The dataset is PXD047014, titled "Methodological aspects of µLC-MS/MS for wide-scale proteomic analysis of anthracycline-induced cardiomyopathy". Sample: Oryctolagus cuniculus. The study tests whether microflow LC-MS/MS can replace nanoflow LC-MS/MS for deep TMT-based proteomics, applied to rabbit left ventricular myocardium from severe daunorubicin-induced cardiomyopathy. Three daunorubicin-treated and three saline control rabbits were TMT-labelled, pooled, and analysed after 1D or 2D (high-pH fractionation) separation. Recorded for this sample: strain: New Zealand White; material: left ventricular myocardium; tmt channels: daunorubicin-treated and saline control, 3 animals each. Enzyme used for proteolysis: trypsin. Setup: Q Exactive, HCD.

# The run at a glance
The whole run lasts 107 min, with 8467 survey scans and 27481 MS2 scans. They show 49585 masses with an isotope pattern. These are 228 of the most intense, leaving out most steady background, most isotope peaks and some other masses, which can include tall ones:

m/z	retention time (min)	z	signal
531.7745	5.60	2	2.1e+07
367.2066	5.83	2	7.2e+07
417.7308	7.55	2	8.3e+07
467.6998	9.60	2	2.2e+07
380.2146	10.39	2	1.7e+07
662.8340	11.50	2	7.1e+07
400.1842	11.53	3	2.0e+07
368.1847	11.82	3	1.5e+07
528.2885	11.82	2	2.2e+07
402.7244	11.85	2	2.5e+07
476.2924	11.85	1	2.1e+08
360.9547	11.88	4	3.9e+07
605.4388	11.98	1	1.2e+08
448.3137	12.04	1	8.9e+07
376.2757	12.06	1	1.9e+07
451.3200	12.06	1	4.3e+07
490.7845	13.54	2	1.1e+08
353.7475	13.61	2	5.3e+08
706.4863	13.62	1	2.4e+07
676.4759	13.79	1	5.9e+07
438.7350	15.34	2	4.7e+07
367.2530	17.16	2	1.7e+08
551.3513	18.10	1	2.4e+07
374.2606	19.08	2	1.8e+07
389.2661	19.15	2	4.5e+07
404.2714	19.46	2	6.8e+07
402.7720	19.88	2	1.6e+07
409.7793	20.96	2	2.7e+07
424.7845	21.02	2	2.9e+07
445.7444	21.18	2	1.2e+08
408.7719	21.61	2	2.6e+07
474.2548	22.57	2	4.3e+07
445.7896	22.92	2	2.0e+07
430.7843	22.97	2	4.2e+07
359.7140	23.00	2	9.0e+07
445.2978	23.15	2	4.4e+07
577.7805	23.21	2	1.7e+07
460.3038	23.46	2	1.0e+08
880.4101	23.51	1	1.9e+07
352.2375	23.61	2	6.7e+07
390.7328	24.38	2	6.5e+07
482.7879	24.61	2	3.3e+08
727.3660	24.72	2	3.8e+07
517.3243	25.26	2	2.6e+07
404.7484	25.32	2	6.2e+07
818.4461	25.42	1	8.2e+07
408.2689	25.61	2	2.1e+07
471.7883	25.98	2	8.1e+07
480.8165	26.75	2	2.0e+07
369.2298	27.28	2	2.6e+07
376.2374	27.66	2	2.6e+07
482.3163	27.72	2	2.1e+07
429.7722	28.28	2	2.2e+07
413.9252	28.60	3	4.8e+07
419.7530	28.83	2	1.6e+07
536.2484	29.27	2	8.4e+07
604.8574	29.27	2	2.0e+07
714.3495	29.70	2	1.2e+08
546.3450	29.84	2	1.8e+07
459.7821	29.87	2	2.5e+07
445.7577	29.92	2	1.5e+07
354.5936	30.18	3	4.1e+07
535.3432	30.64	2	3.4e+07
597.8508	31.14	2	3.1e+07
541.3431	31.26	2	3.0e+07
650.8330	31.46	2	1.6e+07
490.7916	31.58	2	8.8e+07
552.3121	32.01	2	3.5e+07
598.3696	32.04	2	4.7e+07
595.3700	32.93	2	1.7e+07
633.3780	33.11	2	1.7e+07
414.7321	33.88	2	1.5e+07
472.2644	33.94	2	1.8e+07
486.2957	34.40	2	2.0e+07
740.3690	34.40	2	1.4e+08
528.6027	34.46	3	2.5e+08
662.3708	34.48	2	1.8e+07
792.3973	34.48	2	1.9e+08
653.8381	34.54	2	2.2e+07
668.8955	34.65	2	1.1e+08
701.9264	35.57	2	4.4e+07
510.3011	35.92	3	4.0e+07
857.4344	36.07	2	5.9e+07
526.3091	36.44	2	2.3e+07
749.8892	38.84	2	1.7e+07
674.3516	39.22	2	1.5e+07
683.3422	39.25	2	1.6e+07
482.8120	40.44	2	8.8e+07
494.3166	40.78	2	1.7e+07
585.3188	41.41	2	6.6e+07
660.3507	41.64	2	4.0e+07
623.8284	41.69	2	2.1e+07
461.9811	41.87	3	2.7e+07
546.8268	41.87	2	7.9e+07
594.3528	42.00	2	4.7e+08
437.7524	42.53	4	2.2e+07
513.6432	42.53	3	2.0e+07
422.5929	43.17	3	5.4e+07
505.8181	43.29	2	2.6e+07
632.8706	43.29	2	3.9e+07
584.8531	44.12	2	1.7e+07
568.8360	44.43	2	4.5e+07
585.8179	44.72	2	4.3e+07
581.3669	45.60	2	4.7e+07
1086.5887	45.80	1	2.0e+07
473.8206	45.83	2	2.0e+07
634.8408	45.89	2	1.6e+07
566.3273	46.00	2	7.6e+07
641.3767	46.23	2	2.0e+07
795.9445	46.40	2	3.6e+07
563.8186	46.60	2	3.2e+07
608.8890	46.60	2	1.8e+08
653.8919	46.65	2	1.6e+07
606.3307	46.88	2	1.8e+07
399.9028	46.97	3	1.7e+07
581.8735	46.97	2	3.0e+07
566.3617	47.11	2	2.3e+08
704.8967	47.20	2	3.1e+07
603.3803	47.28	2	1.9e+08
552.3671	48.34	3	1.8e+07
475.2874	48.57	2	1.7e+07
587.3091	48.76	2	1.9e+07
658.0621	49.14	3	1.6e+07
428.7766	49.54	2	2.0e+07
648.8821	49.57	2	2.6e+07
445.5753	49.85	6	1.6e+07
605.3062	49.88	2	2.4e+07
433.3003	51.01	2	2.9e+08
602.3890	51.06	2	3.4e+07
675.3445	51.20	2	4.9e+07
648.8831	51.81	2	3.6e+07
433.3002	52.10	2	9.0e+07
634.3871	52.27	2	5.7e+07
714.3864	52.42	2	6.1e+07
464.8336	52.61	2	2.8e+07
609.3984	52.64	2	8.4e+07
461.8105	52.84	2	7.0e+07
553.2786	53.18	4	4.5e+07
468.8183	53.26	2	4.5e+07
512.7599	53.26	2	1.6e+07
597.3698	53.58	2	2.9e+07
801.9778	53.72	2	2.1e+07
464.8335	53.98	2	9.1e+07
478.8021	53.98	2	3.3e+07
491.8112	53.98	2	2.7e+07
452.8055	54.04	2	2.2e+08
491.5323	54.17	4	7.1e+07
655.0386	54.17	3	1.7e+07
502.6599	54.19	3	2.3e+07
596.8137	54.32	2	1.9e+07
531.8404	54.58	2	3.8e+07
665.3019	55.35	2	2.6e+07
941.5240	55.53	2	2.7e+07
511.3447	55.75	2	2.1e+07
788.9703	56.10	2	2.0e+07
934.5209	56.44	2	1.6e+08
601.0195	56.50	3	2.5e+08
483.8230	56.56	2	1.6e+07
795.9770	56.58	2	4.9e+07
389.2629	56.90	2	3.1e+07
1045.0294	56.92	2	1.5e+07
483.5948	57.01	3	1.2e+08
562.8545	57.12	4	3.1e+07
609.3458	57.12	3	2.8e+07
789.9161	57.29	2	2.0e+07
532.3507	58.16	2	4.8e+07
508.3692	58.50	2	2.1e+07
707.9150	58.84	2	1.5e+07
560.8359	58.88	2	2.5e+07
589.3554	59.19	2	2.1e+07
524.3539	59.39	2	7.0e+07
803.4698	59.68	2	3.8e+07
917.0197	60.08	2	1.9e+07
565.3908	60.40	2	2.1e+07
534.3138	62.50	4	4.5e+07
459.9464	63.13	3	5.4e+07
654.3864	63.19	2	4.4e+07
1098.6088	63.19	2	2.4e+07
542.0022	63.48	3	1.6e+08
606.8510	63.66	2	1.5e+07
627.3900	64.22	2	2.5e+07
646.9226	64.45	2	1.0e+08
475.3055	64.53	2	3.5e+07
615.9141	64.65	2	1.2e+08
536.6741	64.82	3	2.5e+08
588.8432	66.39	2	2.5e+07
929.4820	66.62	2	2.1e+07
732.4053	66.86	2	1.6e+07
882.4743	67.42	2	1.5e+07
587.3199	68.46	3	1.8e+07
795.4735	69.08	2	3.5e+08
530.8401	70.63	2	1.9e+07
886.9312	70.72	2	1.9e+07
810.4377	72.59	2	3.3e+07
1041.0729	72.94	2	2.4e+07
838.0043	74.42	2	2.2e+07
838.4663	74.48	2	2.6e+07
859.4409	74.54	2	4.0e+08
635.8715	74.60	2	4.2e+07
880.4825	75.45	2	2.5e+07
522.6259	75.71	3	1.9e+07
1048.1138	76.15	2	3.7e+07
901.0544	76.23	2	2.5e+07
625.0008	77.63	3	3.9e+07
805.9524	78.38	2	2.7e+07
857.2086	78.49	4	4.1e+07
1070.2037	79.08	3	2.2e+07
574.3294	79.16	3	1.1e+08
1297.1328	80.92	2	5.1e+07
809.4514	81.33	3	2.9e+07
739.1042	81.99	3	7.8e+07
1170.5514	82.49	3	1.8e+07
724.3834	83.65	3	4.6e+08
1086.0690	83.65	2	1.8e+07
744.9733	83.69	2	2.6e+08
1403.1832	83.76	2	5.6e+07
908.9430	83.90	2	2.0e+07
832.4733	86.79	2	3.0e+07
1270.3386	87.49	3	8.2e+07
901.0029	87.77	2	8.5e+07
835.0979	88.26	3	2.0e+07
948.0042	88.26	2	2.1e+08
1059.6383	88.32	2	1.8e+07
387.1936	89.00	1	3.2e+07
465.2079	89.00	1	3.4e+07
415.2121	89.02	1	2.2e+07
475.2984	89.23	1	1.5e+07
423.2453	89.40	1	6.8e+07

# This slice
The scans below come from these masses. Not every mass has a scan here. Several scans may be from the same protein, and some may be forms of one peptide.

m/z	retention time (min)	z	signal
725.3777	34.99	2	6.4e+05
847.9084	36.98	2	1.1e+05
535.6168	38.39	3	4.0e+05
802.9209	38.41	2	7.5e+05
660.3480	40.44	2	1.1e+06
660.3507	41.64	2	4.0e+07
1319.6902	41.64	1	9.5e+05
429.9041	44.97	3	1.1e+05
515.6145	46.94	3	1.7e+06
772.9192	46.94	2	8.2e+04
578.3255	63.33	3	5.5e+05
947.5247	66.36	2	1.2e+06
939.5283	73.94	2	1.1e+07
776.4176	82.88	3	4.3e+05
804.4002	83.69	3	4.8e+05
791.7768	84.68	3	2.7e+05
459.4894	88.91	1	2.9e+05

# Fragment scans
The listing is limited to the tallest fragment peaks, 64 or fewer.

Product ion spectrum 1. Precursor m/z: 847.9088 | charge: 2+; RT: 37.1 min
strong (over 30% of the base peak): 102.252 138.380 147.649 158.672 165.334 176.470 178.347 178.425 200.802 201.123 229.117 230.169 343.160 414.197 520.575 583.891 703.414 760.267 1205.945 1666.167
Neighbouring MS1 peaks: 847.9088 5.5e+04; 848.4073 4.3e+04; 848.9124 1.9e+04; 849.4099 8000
Top hit: DINAYNGDEPTEK(+229.16)
Match confidence: 0.80
Close rivals: anything else [0.20]
Peak annotations:
  703.414 y4
  201.123 a2
  343.160 b3
  414.197 b4
  230.169 intact tag
  229.117 b2

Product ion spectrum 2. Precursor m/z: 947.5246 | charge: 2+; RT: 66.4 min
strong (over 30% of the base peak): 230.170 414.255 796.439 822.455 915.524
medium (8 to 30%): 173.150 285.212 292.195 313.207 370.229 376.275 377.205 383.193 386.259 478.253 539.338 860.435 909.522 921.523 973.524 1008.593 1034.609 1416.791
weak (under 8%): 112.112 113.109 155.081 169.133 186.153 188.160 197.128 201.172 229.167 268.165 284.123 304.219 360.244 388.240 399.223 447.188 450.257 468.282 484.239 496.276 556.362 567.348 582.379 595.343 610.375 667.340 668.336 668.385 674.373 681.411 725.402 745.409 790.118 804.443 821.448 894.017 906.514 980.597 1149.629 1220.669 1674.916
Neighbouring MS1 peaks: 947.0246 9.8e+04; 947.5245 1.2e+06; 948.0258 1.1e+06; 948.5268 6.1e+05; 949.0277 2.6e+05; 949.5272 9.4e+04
Top hit: (+229.16)-M(+15.99)TPVADLVPGEYK(+229.16)
Match confidence: 0.99
Peak annotations:
  822.455 y5
  230.170 intact tag
  796.439 b6-CH4SO
  915.524 p-CH4SO++
  414.255 b2-CH4SO
  539.338 y2
  376.275 y1
  909.522 b7-CH4SO
  377.205 b1
  1008.593 b8-CH4SO
  1416.791 y11
  1034.609 y7
  478.253 b2
  383.193 internal PVAD
  921.523 y6
  973.524 b7
  860.435 b6
  725.402 y4
  610.375 b4-CH4SO
  1220.669 y9
  496.276 internal PVADL
  268.165 internal PVA
  450.257 a2
  681.411 b5-CH4SO
  1149.629 y8
  447.188 internal PGEY
  399.223 internal VADL
  668.385 y3
  674.373 b4
  595.343 internal PVADLV
  284.123 internal PGE
  804.443 y5-H2O
  745.409 b5

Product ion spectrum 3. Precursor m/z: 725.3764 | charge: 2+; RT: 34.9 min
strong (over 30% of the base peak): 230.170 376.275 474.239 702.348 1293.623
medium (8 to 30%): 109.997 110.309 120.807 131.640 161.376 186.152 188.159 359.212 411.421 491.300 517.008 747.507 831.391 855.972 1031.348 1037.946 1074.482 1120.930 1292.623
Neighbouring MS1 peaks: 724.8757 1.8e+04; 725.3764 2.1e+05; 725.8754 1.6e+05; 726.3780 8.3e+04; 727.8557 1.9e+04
Top hit: (+229.16)-EDLDEQDK(+229.16)
Match confidence: 0.99
Peak annotations:
  230.170 intact tag
  376.275 y1
  702.348 b4
  474.239 b2
  359.212 b1
  1074.482 b7
  831.391 b5
  491.300 y2

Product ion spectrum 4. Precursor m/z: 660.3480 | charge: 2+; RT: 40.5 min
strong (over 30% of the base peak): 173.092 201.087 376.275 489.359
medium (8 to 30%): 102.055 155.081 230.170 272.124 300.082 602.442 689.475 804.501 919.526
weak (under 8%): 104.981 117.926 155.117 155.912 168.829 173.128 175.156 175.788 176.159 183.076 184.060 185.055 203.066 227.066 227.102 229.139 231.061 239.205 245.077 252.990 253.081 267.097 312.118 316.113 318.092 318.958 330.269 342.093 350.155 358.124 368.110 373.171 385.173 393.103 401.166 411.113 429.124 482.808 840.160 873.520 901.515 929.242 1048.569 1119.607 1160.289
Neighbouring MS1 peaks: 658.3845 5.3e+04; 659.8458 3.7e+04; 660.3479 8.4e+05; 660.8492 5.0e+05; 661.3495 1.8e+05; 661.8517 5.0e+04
Top hit: AEAEDDSILK(+229.16)
Match confidence: 0.99
Peak annotations:
  201.087 b2
  489.359 y2
  173.092 a2
  376.275 y1
  689.475 y4
  102.055 imm E
  230.170 intact tag
  272.124 b3
  919.526 y6
  602.442 y3
  300.082 internal DDS-H2O
  804.501 y5
  231.061 internal DD
  318.092 internal DDS
  183.076 b2-H2O
  203.066 internal DS
  1048.569 y7
  1119.607 y8
  227.066 internal ED-H2O
  401.166 b4
  316.113 internal AED
  373.171 a4
  185.055 internal DS-H2O
  901.515 y6-H2O
  245.077 internal ED

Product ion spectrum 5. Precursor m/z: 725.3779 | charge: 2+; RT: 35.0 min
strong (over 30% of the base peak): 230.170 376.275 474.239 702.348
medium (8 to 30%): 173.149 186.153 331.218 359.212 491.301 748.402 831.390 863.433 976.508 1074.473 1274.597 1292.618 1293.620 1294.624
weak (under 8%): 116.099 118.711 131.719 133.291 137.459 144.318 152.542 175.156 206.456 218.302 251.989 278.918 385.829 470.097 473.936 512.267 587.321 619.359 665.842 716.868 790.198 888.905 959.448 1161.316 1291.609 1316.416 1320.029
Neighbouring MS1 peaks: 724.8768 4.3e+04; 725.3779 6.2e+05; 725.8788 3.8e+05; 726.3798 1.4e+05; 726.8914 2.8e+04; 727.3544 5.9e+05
Same precursor as scan 3 and at about the same time. Recurring here: that scan's b1, b2, b4, b5, b7, y1 and y2.
Top hit: (+229.16)-EDLDEQDK(+229.16)
Match confidence: 0.99
Peak annotations:
  230.170 intact tag
  474.239 b2
  376.275 y1
  702.348 b4
  748.402 y4
  1074.473 b7
  359.212 b1
  831.390 b5
  331.218 a1
  863.433 y5
  491.301 y2
  976.508 y6
  619.359 y3
  587.321 b3
  959.448 b6
  716.868 p-NH3++

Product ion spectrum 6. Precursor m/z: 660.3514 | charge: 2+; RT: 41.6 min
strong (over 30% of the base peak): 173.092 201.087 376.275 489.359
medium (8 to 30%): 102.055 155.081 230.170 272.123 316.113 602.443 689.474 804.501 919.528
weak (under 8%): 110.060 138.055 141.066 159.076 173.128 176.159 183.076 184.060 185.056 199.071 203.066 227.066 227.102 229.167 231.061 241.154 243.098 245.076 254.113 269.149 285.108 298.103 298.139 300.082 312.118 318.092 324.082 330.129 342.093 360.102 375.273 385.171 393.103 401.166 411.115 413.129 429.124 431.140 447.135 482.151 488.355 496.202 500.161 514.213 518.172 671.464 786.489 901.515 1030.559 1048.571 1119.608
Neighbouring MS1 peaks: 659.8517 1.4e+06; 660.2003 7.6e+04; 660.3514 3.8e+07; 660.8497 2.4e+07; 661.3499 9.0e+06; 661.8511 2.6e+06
Same precursor as scan 4. The peaks in common include that scan's y1, y2, y3, y4, y5, y6, y7 and y8.
Top hit: AEAEDDSILK(+229.16)
Match confidence: 0.99
Peak annotations:
  201.087 b2
  489.359 y2
  173.092 a2
  376.275 y1
  102.055 imm E
  230.170 intact tag
  689.474 y4
  272.123 b3
  602.443 y3
  919.528 y6
  804.501 y5
  316.113 internal AED
  183.076 b2-H2O
  300.082 internal DDS-H2O
  342.093 internal EDD-H2O
  245.076 internal ED
  318.092 internal DDS
  1048.571 y7
  227.066 internal ED-H2O
  231.061 internal DD
  1119.608 y8
  360.102 internal EDD
  312.118 internal EAE-H2O
  203.066 internal DS
  431.140 internal AEDD
  401.166 b4
  330.129 internal EAE
  1030.559 y7-H2O
  671.464 y4-H2O
  901.515 y6-H2O
  254.113 b3-H2O
  298.103 internal AED-H2O
  185.056 internal DS-H2O
  447.135 internal EDDS
  786.489 y5-H2O

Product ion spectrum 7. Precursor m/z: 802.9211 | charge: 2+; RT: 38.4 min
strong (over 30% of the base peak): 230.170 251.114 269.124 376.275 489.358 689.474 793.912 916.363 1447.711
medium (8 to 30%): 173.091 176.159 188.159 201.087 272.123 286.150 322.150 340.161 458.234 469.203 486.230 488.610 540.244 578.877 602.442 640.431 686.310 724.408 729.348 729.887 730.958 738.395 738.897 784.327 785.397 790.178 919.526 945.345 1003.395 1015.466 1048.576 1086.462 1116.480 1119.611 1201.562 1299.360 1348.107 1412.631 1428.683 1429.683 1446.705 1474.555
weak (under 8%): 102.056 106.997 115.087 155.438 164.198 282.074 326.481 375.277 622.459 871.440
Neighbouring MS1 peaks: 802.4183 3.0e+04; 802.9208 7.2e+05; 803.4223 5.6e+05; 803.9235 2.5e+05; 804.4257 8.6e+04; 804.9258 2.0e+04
Relative to scan 6, this peptide measures about 285.14 Da heavier. Recurring here: scan 6's y1, y2, y3, y4, y6, y7 and y8. Moved by the same mass: scan 6's b2 to 486.230 (b4 here), b4 to 686.310 (b6 here).
Top hit: ERAEAEDDSILK(+229.16)
Match confidence: 0.99
Peak annotations:
  376.275 y1
  230.170 intact tag
  916.363 b8
  489.358 y2
  269.124 b2-NH3
  689.474 y4
  793.912 p-H2O++
  201.087 internal AE
  286.150 b2
  486.230 b4
  919.526 y6
  340.161 b3-NH3
  738.897 y11++ 13C
  738.395 y11++
  686.310 b6
  1048.576 y7
  458.234 a4
  469.203 b4-NH3
  1119.611 y8
  173.091 internal AE-CO
  1116.480 b10
  1003.395 b9
  729.887 y11-NH3++
  272.123 internal AEA
  540.244 b5-NH3
  602.442 y3
  102.056 a1

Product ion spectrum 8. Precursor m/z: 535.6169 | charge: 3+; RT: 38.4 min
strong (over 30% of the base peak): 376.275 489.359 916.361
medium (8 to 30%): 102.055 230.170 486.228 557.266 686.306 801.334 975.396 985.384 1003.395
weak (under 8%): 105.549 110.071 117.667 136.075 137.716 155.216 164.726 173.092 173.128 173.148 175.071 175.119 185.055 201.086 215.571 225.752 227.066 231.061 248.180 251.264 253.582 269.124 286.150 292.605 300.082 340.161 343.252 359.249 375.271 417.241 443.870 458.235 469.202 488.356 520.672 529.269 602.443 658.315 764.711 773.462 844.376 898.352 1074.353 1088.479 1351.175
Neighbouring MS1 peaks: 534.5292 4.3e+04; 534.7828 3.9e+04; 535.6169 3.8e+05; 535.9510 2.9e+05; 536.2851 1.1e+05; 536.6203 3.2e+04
Same neutral mass as scan 7, at another charge and at about the same time. Shared peaks include that scan's b2, b4, b6, b8, b9, y1, y2 and y3.
Top hit: ERAEAEDDSILK(+229.16)
Match confidence: 0.99
Peak annotations:
  489.359 y2
  376.275 y1
  916.361 b8
  230.170 intact tag
  985.384 b9-H2O
  801.334 b7
  102.055 a1
  1003.395 b9
  486.228 b4
  557.266 b5
  975.396 a9
  686.306 b6
  602.443 y3
  269.124 b2-NH3
  529.269 a5
  201.086 internal AE
  340.161 b3-NH3
  658.315 a6
  286.150 b2
  173.092 internal AE-CO
  469.202 b4-NH3
  898.352 b8-H2O
  359.249 y1-NH3
  231.061 internal DD
  458.235 a4

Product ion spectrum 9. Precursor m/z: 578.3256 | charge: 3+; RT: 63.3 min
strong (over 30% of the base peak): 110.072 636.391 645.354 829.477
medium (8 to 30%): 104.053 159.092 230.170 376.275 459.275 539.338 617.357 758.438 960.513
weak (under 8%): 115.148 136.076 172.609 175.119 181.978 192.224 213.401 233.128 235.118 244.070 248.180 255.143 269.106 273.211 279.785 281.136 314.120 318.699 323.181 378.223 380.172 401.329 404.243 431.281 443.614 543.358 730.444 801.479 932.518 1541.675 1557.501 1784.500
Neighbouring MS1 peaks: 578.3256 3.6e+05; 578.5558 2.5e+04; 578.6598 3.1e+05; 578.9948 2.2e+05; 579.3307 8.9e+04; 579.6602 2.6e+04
Top hit: (+229.16)-AGTWLAMHPYK(+229.16)
Match confidence: 0.99
Peak annotations:
  110.072 imm H
  636.391 y3
  645.354 b4
  829.477 b6
  376.275 y1
  758.438 b5
  539.338 y2
  230.170 intact tag
  459.275 b3
  104.053 imm M
  960.513 b7
  159.092 imm W
  617.357 a4
  318.699 y3++
  136.076 imm Y
  801.479 a6
  235.118 internal HP
  431.281 a3
  273.211 a1
  932.518 a7
  730.444 a5
  269.106 internal MH

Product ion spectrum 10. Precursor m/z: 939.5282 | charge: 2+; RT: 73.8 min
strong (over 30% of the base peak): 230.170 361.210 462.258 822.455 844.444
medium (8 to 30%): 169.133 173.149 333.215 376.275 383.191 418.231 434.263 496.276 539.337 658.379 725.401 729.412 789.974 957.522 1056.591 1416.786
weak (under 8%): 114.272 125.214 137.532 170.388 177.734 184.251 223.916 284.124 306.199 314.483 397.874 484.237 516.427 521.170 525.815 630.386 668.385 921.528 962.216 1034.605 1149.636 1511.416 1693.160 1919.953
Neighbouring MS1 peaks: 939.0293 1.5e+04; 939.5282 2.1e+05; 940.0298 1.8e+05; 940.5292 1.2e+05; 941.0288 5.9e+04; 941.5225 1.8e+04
Against scan 2, the neutral mass is about 15.99 Da lighter. The peaks in common include that scan's y2, y3, y4, y5, y6, y7, y8 and y11. Shifted by that mass: scan 2's b1 to 361.210, b2 to 462.258, b4 to 658.379, b5 to 729.412, b6 to 844.444.
Top hit: (+229.16)-MTPVADLVPGEYK(+229.16)
Match confidence: 0.99
Peak annotations:
  822.455 y5
  230.170 intact tag
  361.210 b1
  844.444 b6
  462.258 b2
  333.215 a1
  376.275 y1
  539.337 y2
  957.522 b7
  434.263 a2
  496.276 internal PVADL
  383.191 internal PVAD
  658.379 b4
  1416.786 y11
  1056.591 b8
  725.401 y4
  729.412 b5
  1034.605 y7
  921.528 y6
  668.385 y3
  1149.636 y8
  630.386 a4
  284.124 internal PGE

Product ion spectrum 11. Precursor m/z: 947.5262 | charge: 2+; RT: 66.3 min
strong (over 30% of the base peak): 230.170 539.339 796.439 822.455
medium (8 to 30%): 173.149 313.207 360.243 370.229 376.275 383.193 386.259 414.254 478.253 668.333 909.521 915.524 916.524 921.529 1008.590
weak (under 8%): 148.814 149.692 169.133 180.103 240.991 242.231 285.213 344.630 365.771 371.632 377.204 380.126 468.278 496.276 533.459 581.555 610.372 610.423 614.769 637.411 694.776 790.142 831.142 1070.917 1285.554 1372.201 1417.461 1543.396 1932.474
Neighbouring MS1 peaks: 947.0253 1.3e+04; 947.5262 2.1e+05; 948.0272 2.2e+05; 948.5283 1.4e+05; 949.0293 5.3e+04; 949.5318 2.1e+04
The same precursor as scan 2 and at about the same time. Recurring here: scan 2's b1, b2, y1, y2, y5 and y6.
Top hit: (+229.16)-M(+15.99)TPVADLVPGEYK(+229.16)
Match confidence: 0.99
Peak annotations:
  822.455 y5
  230.170 intact tag
  539.339 y2
  796.439 b6-CH4SO
  414.254 b2-CH4SO
  909.521 b7-CH4SO
  376.275 y1
  1008.590 b8-CH4SO
  915.524 p-CH4SO++
  478.253 b2
  383.193 internal PVAD
  921.529 y6
  610.372 b4-CH4SO
  377.204 b1
  496.276 internal PVADL

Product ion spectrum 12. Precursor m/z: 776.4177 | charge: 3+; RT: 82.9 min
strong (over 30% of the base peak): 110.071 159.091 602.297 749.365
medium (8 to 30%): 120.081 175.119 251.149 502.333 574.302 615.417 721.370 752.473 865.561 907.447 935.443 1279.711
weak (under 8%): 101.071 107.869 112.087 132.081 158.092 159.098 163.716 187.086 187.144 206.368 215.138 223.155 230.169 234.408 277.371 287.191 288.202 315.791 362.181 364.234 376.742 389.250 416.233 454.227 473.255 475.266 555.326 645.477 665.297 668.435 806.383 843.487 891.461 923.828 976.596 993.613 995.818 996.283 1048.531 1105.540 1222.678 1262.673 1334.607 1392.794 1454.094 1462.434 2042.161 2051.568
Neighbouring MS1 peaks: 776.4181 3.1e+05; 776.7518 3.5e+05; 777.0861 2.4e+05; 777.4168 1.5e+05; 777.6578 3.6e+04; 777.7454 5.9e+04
Top hit: (+229.16)-GEGEFWLGNDQLHLLTLR
Match confidence: 0.99
Peak annotations:
  159.091 imm W
  749.365 b5
  602.297 b4
  110.071 imm H
  175.119 y1
  120.081 imm F
  615.417 y5
  752.473 y6
  935.443 b6
  502.333 y4
  721.370 a5
  1279.711 y11
  574.302 a4
  251.149 internal LH
  865.561 y7
  907.447 a6
  416.233 b2
  473.255 b3
  223.155 internal LH-CO
  389.250 y3
  230.169 intact tag
  376.742 y6++
  101.071 imm Q
  364.234 internal LHL
  1105.540 b8
  287.191 b1
  976.596 y8-NH3
  1048.531 b7
  993.613 y8
  1392.794 y12
  288.202 y2
  1262.673 y11-NH3
  187.144 internal LT-CO
  215.138 internal LT
  1334.607 b10
  1222.678 y10
  158.092 y1-NH3
  112.087 imm R-NH3

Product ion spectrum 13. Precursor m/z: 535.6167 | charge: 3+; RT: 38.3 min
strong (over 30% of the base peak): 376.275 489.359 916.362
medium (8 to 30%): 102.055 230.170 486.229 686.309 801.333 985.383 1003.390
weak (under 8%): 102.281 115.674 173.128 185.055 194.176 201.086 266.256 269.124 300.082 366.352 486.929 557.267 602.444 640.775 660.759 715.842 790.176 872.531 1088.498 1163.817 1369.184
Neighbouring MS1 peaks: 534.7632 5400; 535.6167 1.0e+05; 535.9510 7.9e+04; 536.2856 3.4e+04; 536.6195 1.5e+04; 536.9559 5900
Same precursor as scan 8 and at about the same time. Shared peaks include that scan's b5, b6, b7, b8, b9, y1, y2 and y3.
Top hit: ERAEAEDDSILK(+229.16)
Match confidence: 0.99
Peak annotations:
  489.359 y2
  376.275 y1
  916.362 b8
  985.383 b9-H2O
  686.309 b6
  230.170 intact tag
  801.333 b7
  1003.390 b9
  486.229 b4
  102.055 a1
  557.267 b5
  269.124 b2-NH3
  602.444 y3
  201.086 internal AE

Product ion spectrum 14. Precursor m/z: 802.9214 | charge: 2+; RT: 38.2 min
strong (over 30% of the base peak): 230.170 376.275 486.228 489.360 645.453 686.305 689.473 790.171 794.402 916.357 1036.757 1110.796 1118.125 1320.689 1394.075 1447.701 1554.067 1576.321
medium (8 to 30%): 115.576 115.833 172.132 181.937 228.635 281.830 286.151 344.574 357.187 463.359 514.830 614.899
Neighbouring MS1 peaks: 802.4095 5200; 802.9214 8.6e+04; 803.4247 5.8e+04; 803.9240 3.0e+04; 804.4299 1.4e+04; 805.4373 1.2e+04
Same neutral mass as scan 13, at another charge and at about the same time. Recurring here: that scan's b4, b6, b8, y1 and y2.
Top hit: ERAEAEDDSILK(+229.16)
Match confidence: 0.99
Peak annotations:
  230.170 intact tag
  376.275 y1
  916.357 b8
  489.360 y2
  689.473 y4
  486.228 b4
  794.402 p-NH3++
  686.305 b6
  286.151 b2
  357.187 b3

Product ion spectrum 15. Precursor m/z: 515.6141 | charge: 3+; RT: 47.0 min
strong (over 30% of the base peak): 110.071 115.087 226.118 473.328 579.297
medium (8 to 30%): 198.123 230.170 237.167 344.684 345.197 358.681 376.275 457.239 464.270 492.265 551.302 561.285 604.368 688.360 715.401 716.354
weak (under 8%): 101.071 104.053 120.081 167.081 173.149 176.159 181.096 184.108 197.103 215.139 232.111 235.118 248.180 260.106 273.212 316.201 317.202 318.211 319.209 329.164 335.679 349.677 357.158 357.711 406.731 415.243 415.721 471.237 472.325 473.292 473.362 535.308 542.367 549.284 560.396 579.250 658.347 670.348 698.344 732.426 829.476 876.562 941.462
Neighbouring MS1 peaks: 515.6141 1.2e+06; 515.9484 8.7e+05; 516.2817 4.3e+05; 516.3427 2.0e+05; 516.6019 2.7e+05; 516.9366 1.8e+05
Top hit: (+229.16)-DFSHPQMPK(+229.16)
Match confidence: 0.99
Peak annotations:
  473.328 y2
  110.071 imm H
  226.118 internal PQ
  579.297 b3
  376.275 y1
  688.360 a4
  230.170 intact tag
  345.197 b1
  716.354 b4
  492.265 b2
  604.368 y3
  198.123 internal PQ-CO
  551.302 a3
  237.167 y2++
  715.401 y4-NH3
  464.270 a2
  561.285 b3-H2O
  358.681 b4++
  471.237 b6++
  357.158 internal PQM
  732.426 y4
  829.476 y5
  101.071 imm Q
  698.344 b4-H2O
  104.053 imm M
  232.111 internal QM-CO
  317.202 a1
  235.118 internal HP
  349.677 b4-H2O++
  415.243 y5++
  120.081 imm F
  260.106 internal QM
  406.731 y5-NH3++
  941.462 b6

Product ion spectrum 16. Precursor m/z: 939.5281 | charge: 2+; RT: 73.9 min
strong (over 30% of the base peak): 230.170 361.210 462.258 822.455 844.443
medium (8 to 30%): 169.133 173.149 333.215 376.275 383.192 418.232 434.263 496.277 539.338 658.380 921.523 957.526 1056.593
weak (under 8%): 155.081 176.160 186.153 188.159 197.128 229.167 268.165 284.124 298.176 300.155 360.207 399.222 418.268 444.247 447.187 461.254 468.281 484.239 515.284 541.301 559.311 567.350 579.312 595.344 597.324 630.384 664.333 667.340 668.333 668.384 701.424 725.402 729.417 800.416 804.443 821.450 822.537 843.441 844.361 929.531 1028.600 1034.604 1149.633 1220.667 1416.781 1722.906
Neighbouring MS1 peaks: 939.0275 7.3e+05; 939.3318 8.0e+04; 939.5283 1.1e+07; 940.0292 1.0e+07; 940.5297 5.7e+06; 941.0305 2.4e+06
The same precursor as scan 10 and at about the same time. The peaks in common include that scan's y2, y3, y4, y5, y6, y7, y8 and y11.
Top hit: (+229.16)-MTPVADLVPGEYK(+229.16)
Match confidence: 0.99
Peak annotations:
  822.455 y5
  230.170 intact tag
  361.210 b1
  462.258 b2
  844.443 b6
  376.275 y1
  333.215 a1
  957.526 b7
  539.338 y2
  434.263 a2
  1056.593 b8
  383.192 internal PVAD
  658.380 b4
  496.277 internal PVADL
  921.523 y6
  169.133 internal PV-CO
  1034.604 y7
  268.165 internal PVA
  284.124 internal PGE
  729.417 b5
  630.384 a4
  197.128 internal PV
  595.344 internal PVADLV
  444.247 b2-H2O
  1220.667 y9
  668.384 y3
  300.155 internal ADL
  1028.600 a8
  447.187 internal PGEY
  725.402 y4
  1416.781 y11
  804.443 y5-H2O
  1149.633 y8
  298.176 internal TPV
  399.222 internal VADL
  929.531 a7
  559.311 b3
  155.081 internal PG
  701.424 a5
  541.301 b3-H2O

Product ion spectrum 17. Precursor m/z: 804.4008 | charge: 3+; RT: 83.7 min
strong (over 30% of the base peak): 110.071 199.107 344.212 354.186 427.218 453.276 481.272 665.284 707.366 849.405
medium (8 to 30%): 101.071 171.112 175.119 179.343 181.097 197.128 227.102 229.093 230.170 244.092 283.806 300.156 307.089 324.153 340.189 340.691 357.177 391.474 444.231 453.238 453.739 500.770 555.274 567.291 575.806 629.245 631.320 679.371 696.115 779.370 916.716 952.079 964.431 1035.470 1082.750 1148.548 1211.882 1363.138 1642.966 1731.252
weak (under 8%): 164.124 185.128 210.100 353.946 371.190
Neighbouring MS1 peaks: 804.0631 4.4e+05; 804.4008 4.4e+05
Top hit: (+229.16)-NHPEPTLDQLADALGGNLC(+45.99)R picked at isotope +2
Match confidence: 0.99
Peak annotations:
  481.272 b2
  707.366 b4
  199.107 internal PT
  849.405 y8
  427.218 internal PTLD
  344.212 b1
  354.186 b4++
  453.276 a2
  110.071 imm H
  665.284 y6
  444.231 b6-H2O++
  101.071 imm Q
  567.291 b8++
  1035.470 y10
  175.119 y1
  357.177 internal LDQ
  227.102 internal PE
  964.431 y9
  181.097 internal PT-H2O
  1148.548 y11
  230.170 intact tag
  171.112 internal LG
  631.320 b9++
  679.371 a4
  453.739 b6++ 13C
  324.153 internal PEP
  555.274 internal PTLDQ
  244.092 internal DQ
  229.093 internal GGN
  307.089 y2-NH3
  453.238 b6++
  500.770 b7-H2O++
  300.156 internal LAD
  185.128 internal LA
  371.190 internal LADA

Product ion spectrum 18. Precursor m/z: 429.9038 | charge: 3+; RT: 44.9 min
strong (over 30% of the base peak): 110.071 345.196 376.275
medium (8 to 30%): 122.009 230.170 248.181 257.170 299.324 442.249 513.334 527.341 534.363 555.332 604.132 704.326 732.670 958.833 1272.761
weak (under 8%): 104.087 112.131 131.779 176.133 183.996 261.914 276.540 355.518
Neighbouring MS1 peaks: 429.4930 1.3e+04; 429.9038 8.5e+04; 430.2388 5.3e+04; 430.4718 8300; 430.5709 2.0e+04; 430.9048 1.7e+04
Top hit: (+229.16)-DPIC(+45.99)AHK(+229.16)
Match confidence: 0.99
Peak annotations:
  110.071 imm H
  345.196 b1
  376.275 y1
  442.249 b2
  230.170 intact tag
  555.332 b3
  257.170 y2++
  704.326 b4
  513.334 y2
  527.341 a3

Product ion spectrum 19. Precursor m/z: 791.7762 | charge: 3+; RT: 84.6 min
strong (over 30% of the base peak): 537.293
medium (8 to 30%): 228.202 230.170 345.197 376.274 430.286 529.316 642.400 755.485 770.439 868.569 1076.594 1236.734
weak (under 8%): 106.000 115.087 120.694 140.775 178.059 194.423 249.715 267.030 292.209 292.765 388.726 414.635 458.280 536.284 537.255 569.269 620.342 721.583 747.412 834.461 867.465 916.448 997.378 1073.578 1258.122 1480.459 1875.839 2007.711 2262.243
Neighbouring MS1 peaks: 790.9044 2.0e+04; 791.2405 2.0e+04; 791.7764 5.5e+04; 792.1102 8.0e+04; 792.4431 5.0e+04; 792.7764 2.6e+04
Top hit: (+229.16)-DLAILLGM(+15.99)LDPAERDEK(+229.16)
Match confidence: 0.99
Peak annotations:
  537.293 y7++
  529.316 b3
  230.170 intact tag
  755.485 b5
  642.400 b4
  770.439 p-CH4SO+++
  868.569 b6
  345.197 b1
  1236.734 b10-CH4SO
  376.274 y1
  430.286 a2
  620.342 y3
  1073.578 y7
  388.726 y4++
  569.269 internal PAERD
  458.280 b2

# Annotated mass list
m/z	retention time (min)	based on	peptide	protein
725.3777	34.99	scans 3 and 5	(+229.16)-EDLDEQDK(+229.16)	THRAP3
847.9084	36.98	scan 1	DINAYNGDEPTEK(+229.16) (uncertain)	PRDX6, if the peptide is right
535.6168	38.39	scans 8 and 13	ERAEAEDDSILK(+229.16)	ATP synthase F(0) complex subunit e, mitochondrial (G1U6B4)
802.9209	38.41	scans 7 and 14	ERAEAEDDSILK(+229.16)	ATP synthase F(0) complex subunit e, mitochondrial (G1U6B4)
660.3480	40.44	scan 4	AEAEDDSILK(+229.16)	ATP synthase F(0) complex subunit e, mitochondrial (G1U6B4)
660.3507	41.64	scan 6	AEAEDDSILK(+229.16)	ATP synthase F(0) complex subunit e, mitochondrial (G1U6B4)
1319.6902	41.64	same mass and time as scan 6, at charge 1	AEAEDDSILK(+229.16)	ATP synthase F(0) complex subunit e, mitochondrial (G1U6B4)
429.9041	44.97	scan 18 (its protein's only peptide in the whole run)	(+229.16)-DPIC(+45.99)AHK(+229.16)	ZC3HAV1 (rests on one peptide)
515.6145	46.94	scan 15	(+229.16)-DFSHPQMPK(+229.16)	CCT5
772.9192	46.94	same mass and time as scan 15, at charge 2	(+229.16)-DFSHPQMPK(+229.16)	CCT5
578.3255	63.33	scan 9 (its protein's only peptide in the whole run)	(+229.16)-AGTWLAMHPYK(+229.16)	SUSD2 (rests on one peptide)
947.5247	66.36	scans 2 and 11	(+229.16)-M(+15.99)TPVADLVPGEYK(+229.16)	FGA
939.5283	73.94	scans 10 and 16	(+229.16)-MTPVADLVPGEYK(+229.16)	FGA
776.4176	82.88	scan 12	(+229.16)-GEGEFWLGNDQLHLLTLR	FGA
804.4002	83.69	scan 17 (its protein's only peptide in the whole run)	(+229.16)-NHPEPTLDQLADALGGNLC(+45.99)R picked at isotope +2	AOX1 (rests on one peptide)
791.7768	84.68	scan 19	(+229.16)-DLAILLGM(+15.99)LDPAERDEK(+229.16)	PRDX6
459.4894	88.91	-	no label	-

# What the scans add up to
- Scans 2, 10, 11, 12 and 16: 2 peptides of Fibrinogen alpha chain (FGA, G1T0X2). These scans cover residues 226-238 and 650-667 of its 813 residues.
- Scans 4, 6, 7, 8, 13 and 14: 2 peptides of ATP synthase F(0) complex subunit e, mitochondrial (LOC108178113, G1U6B4). These scans cover residues 60-71 of its 71 residues.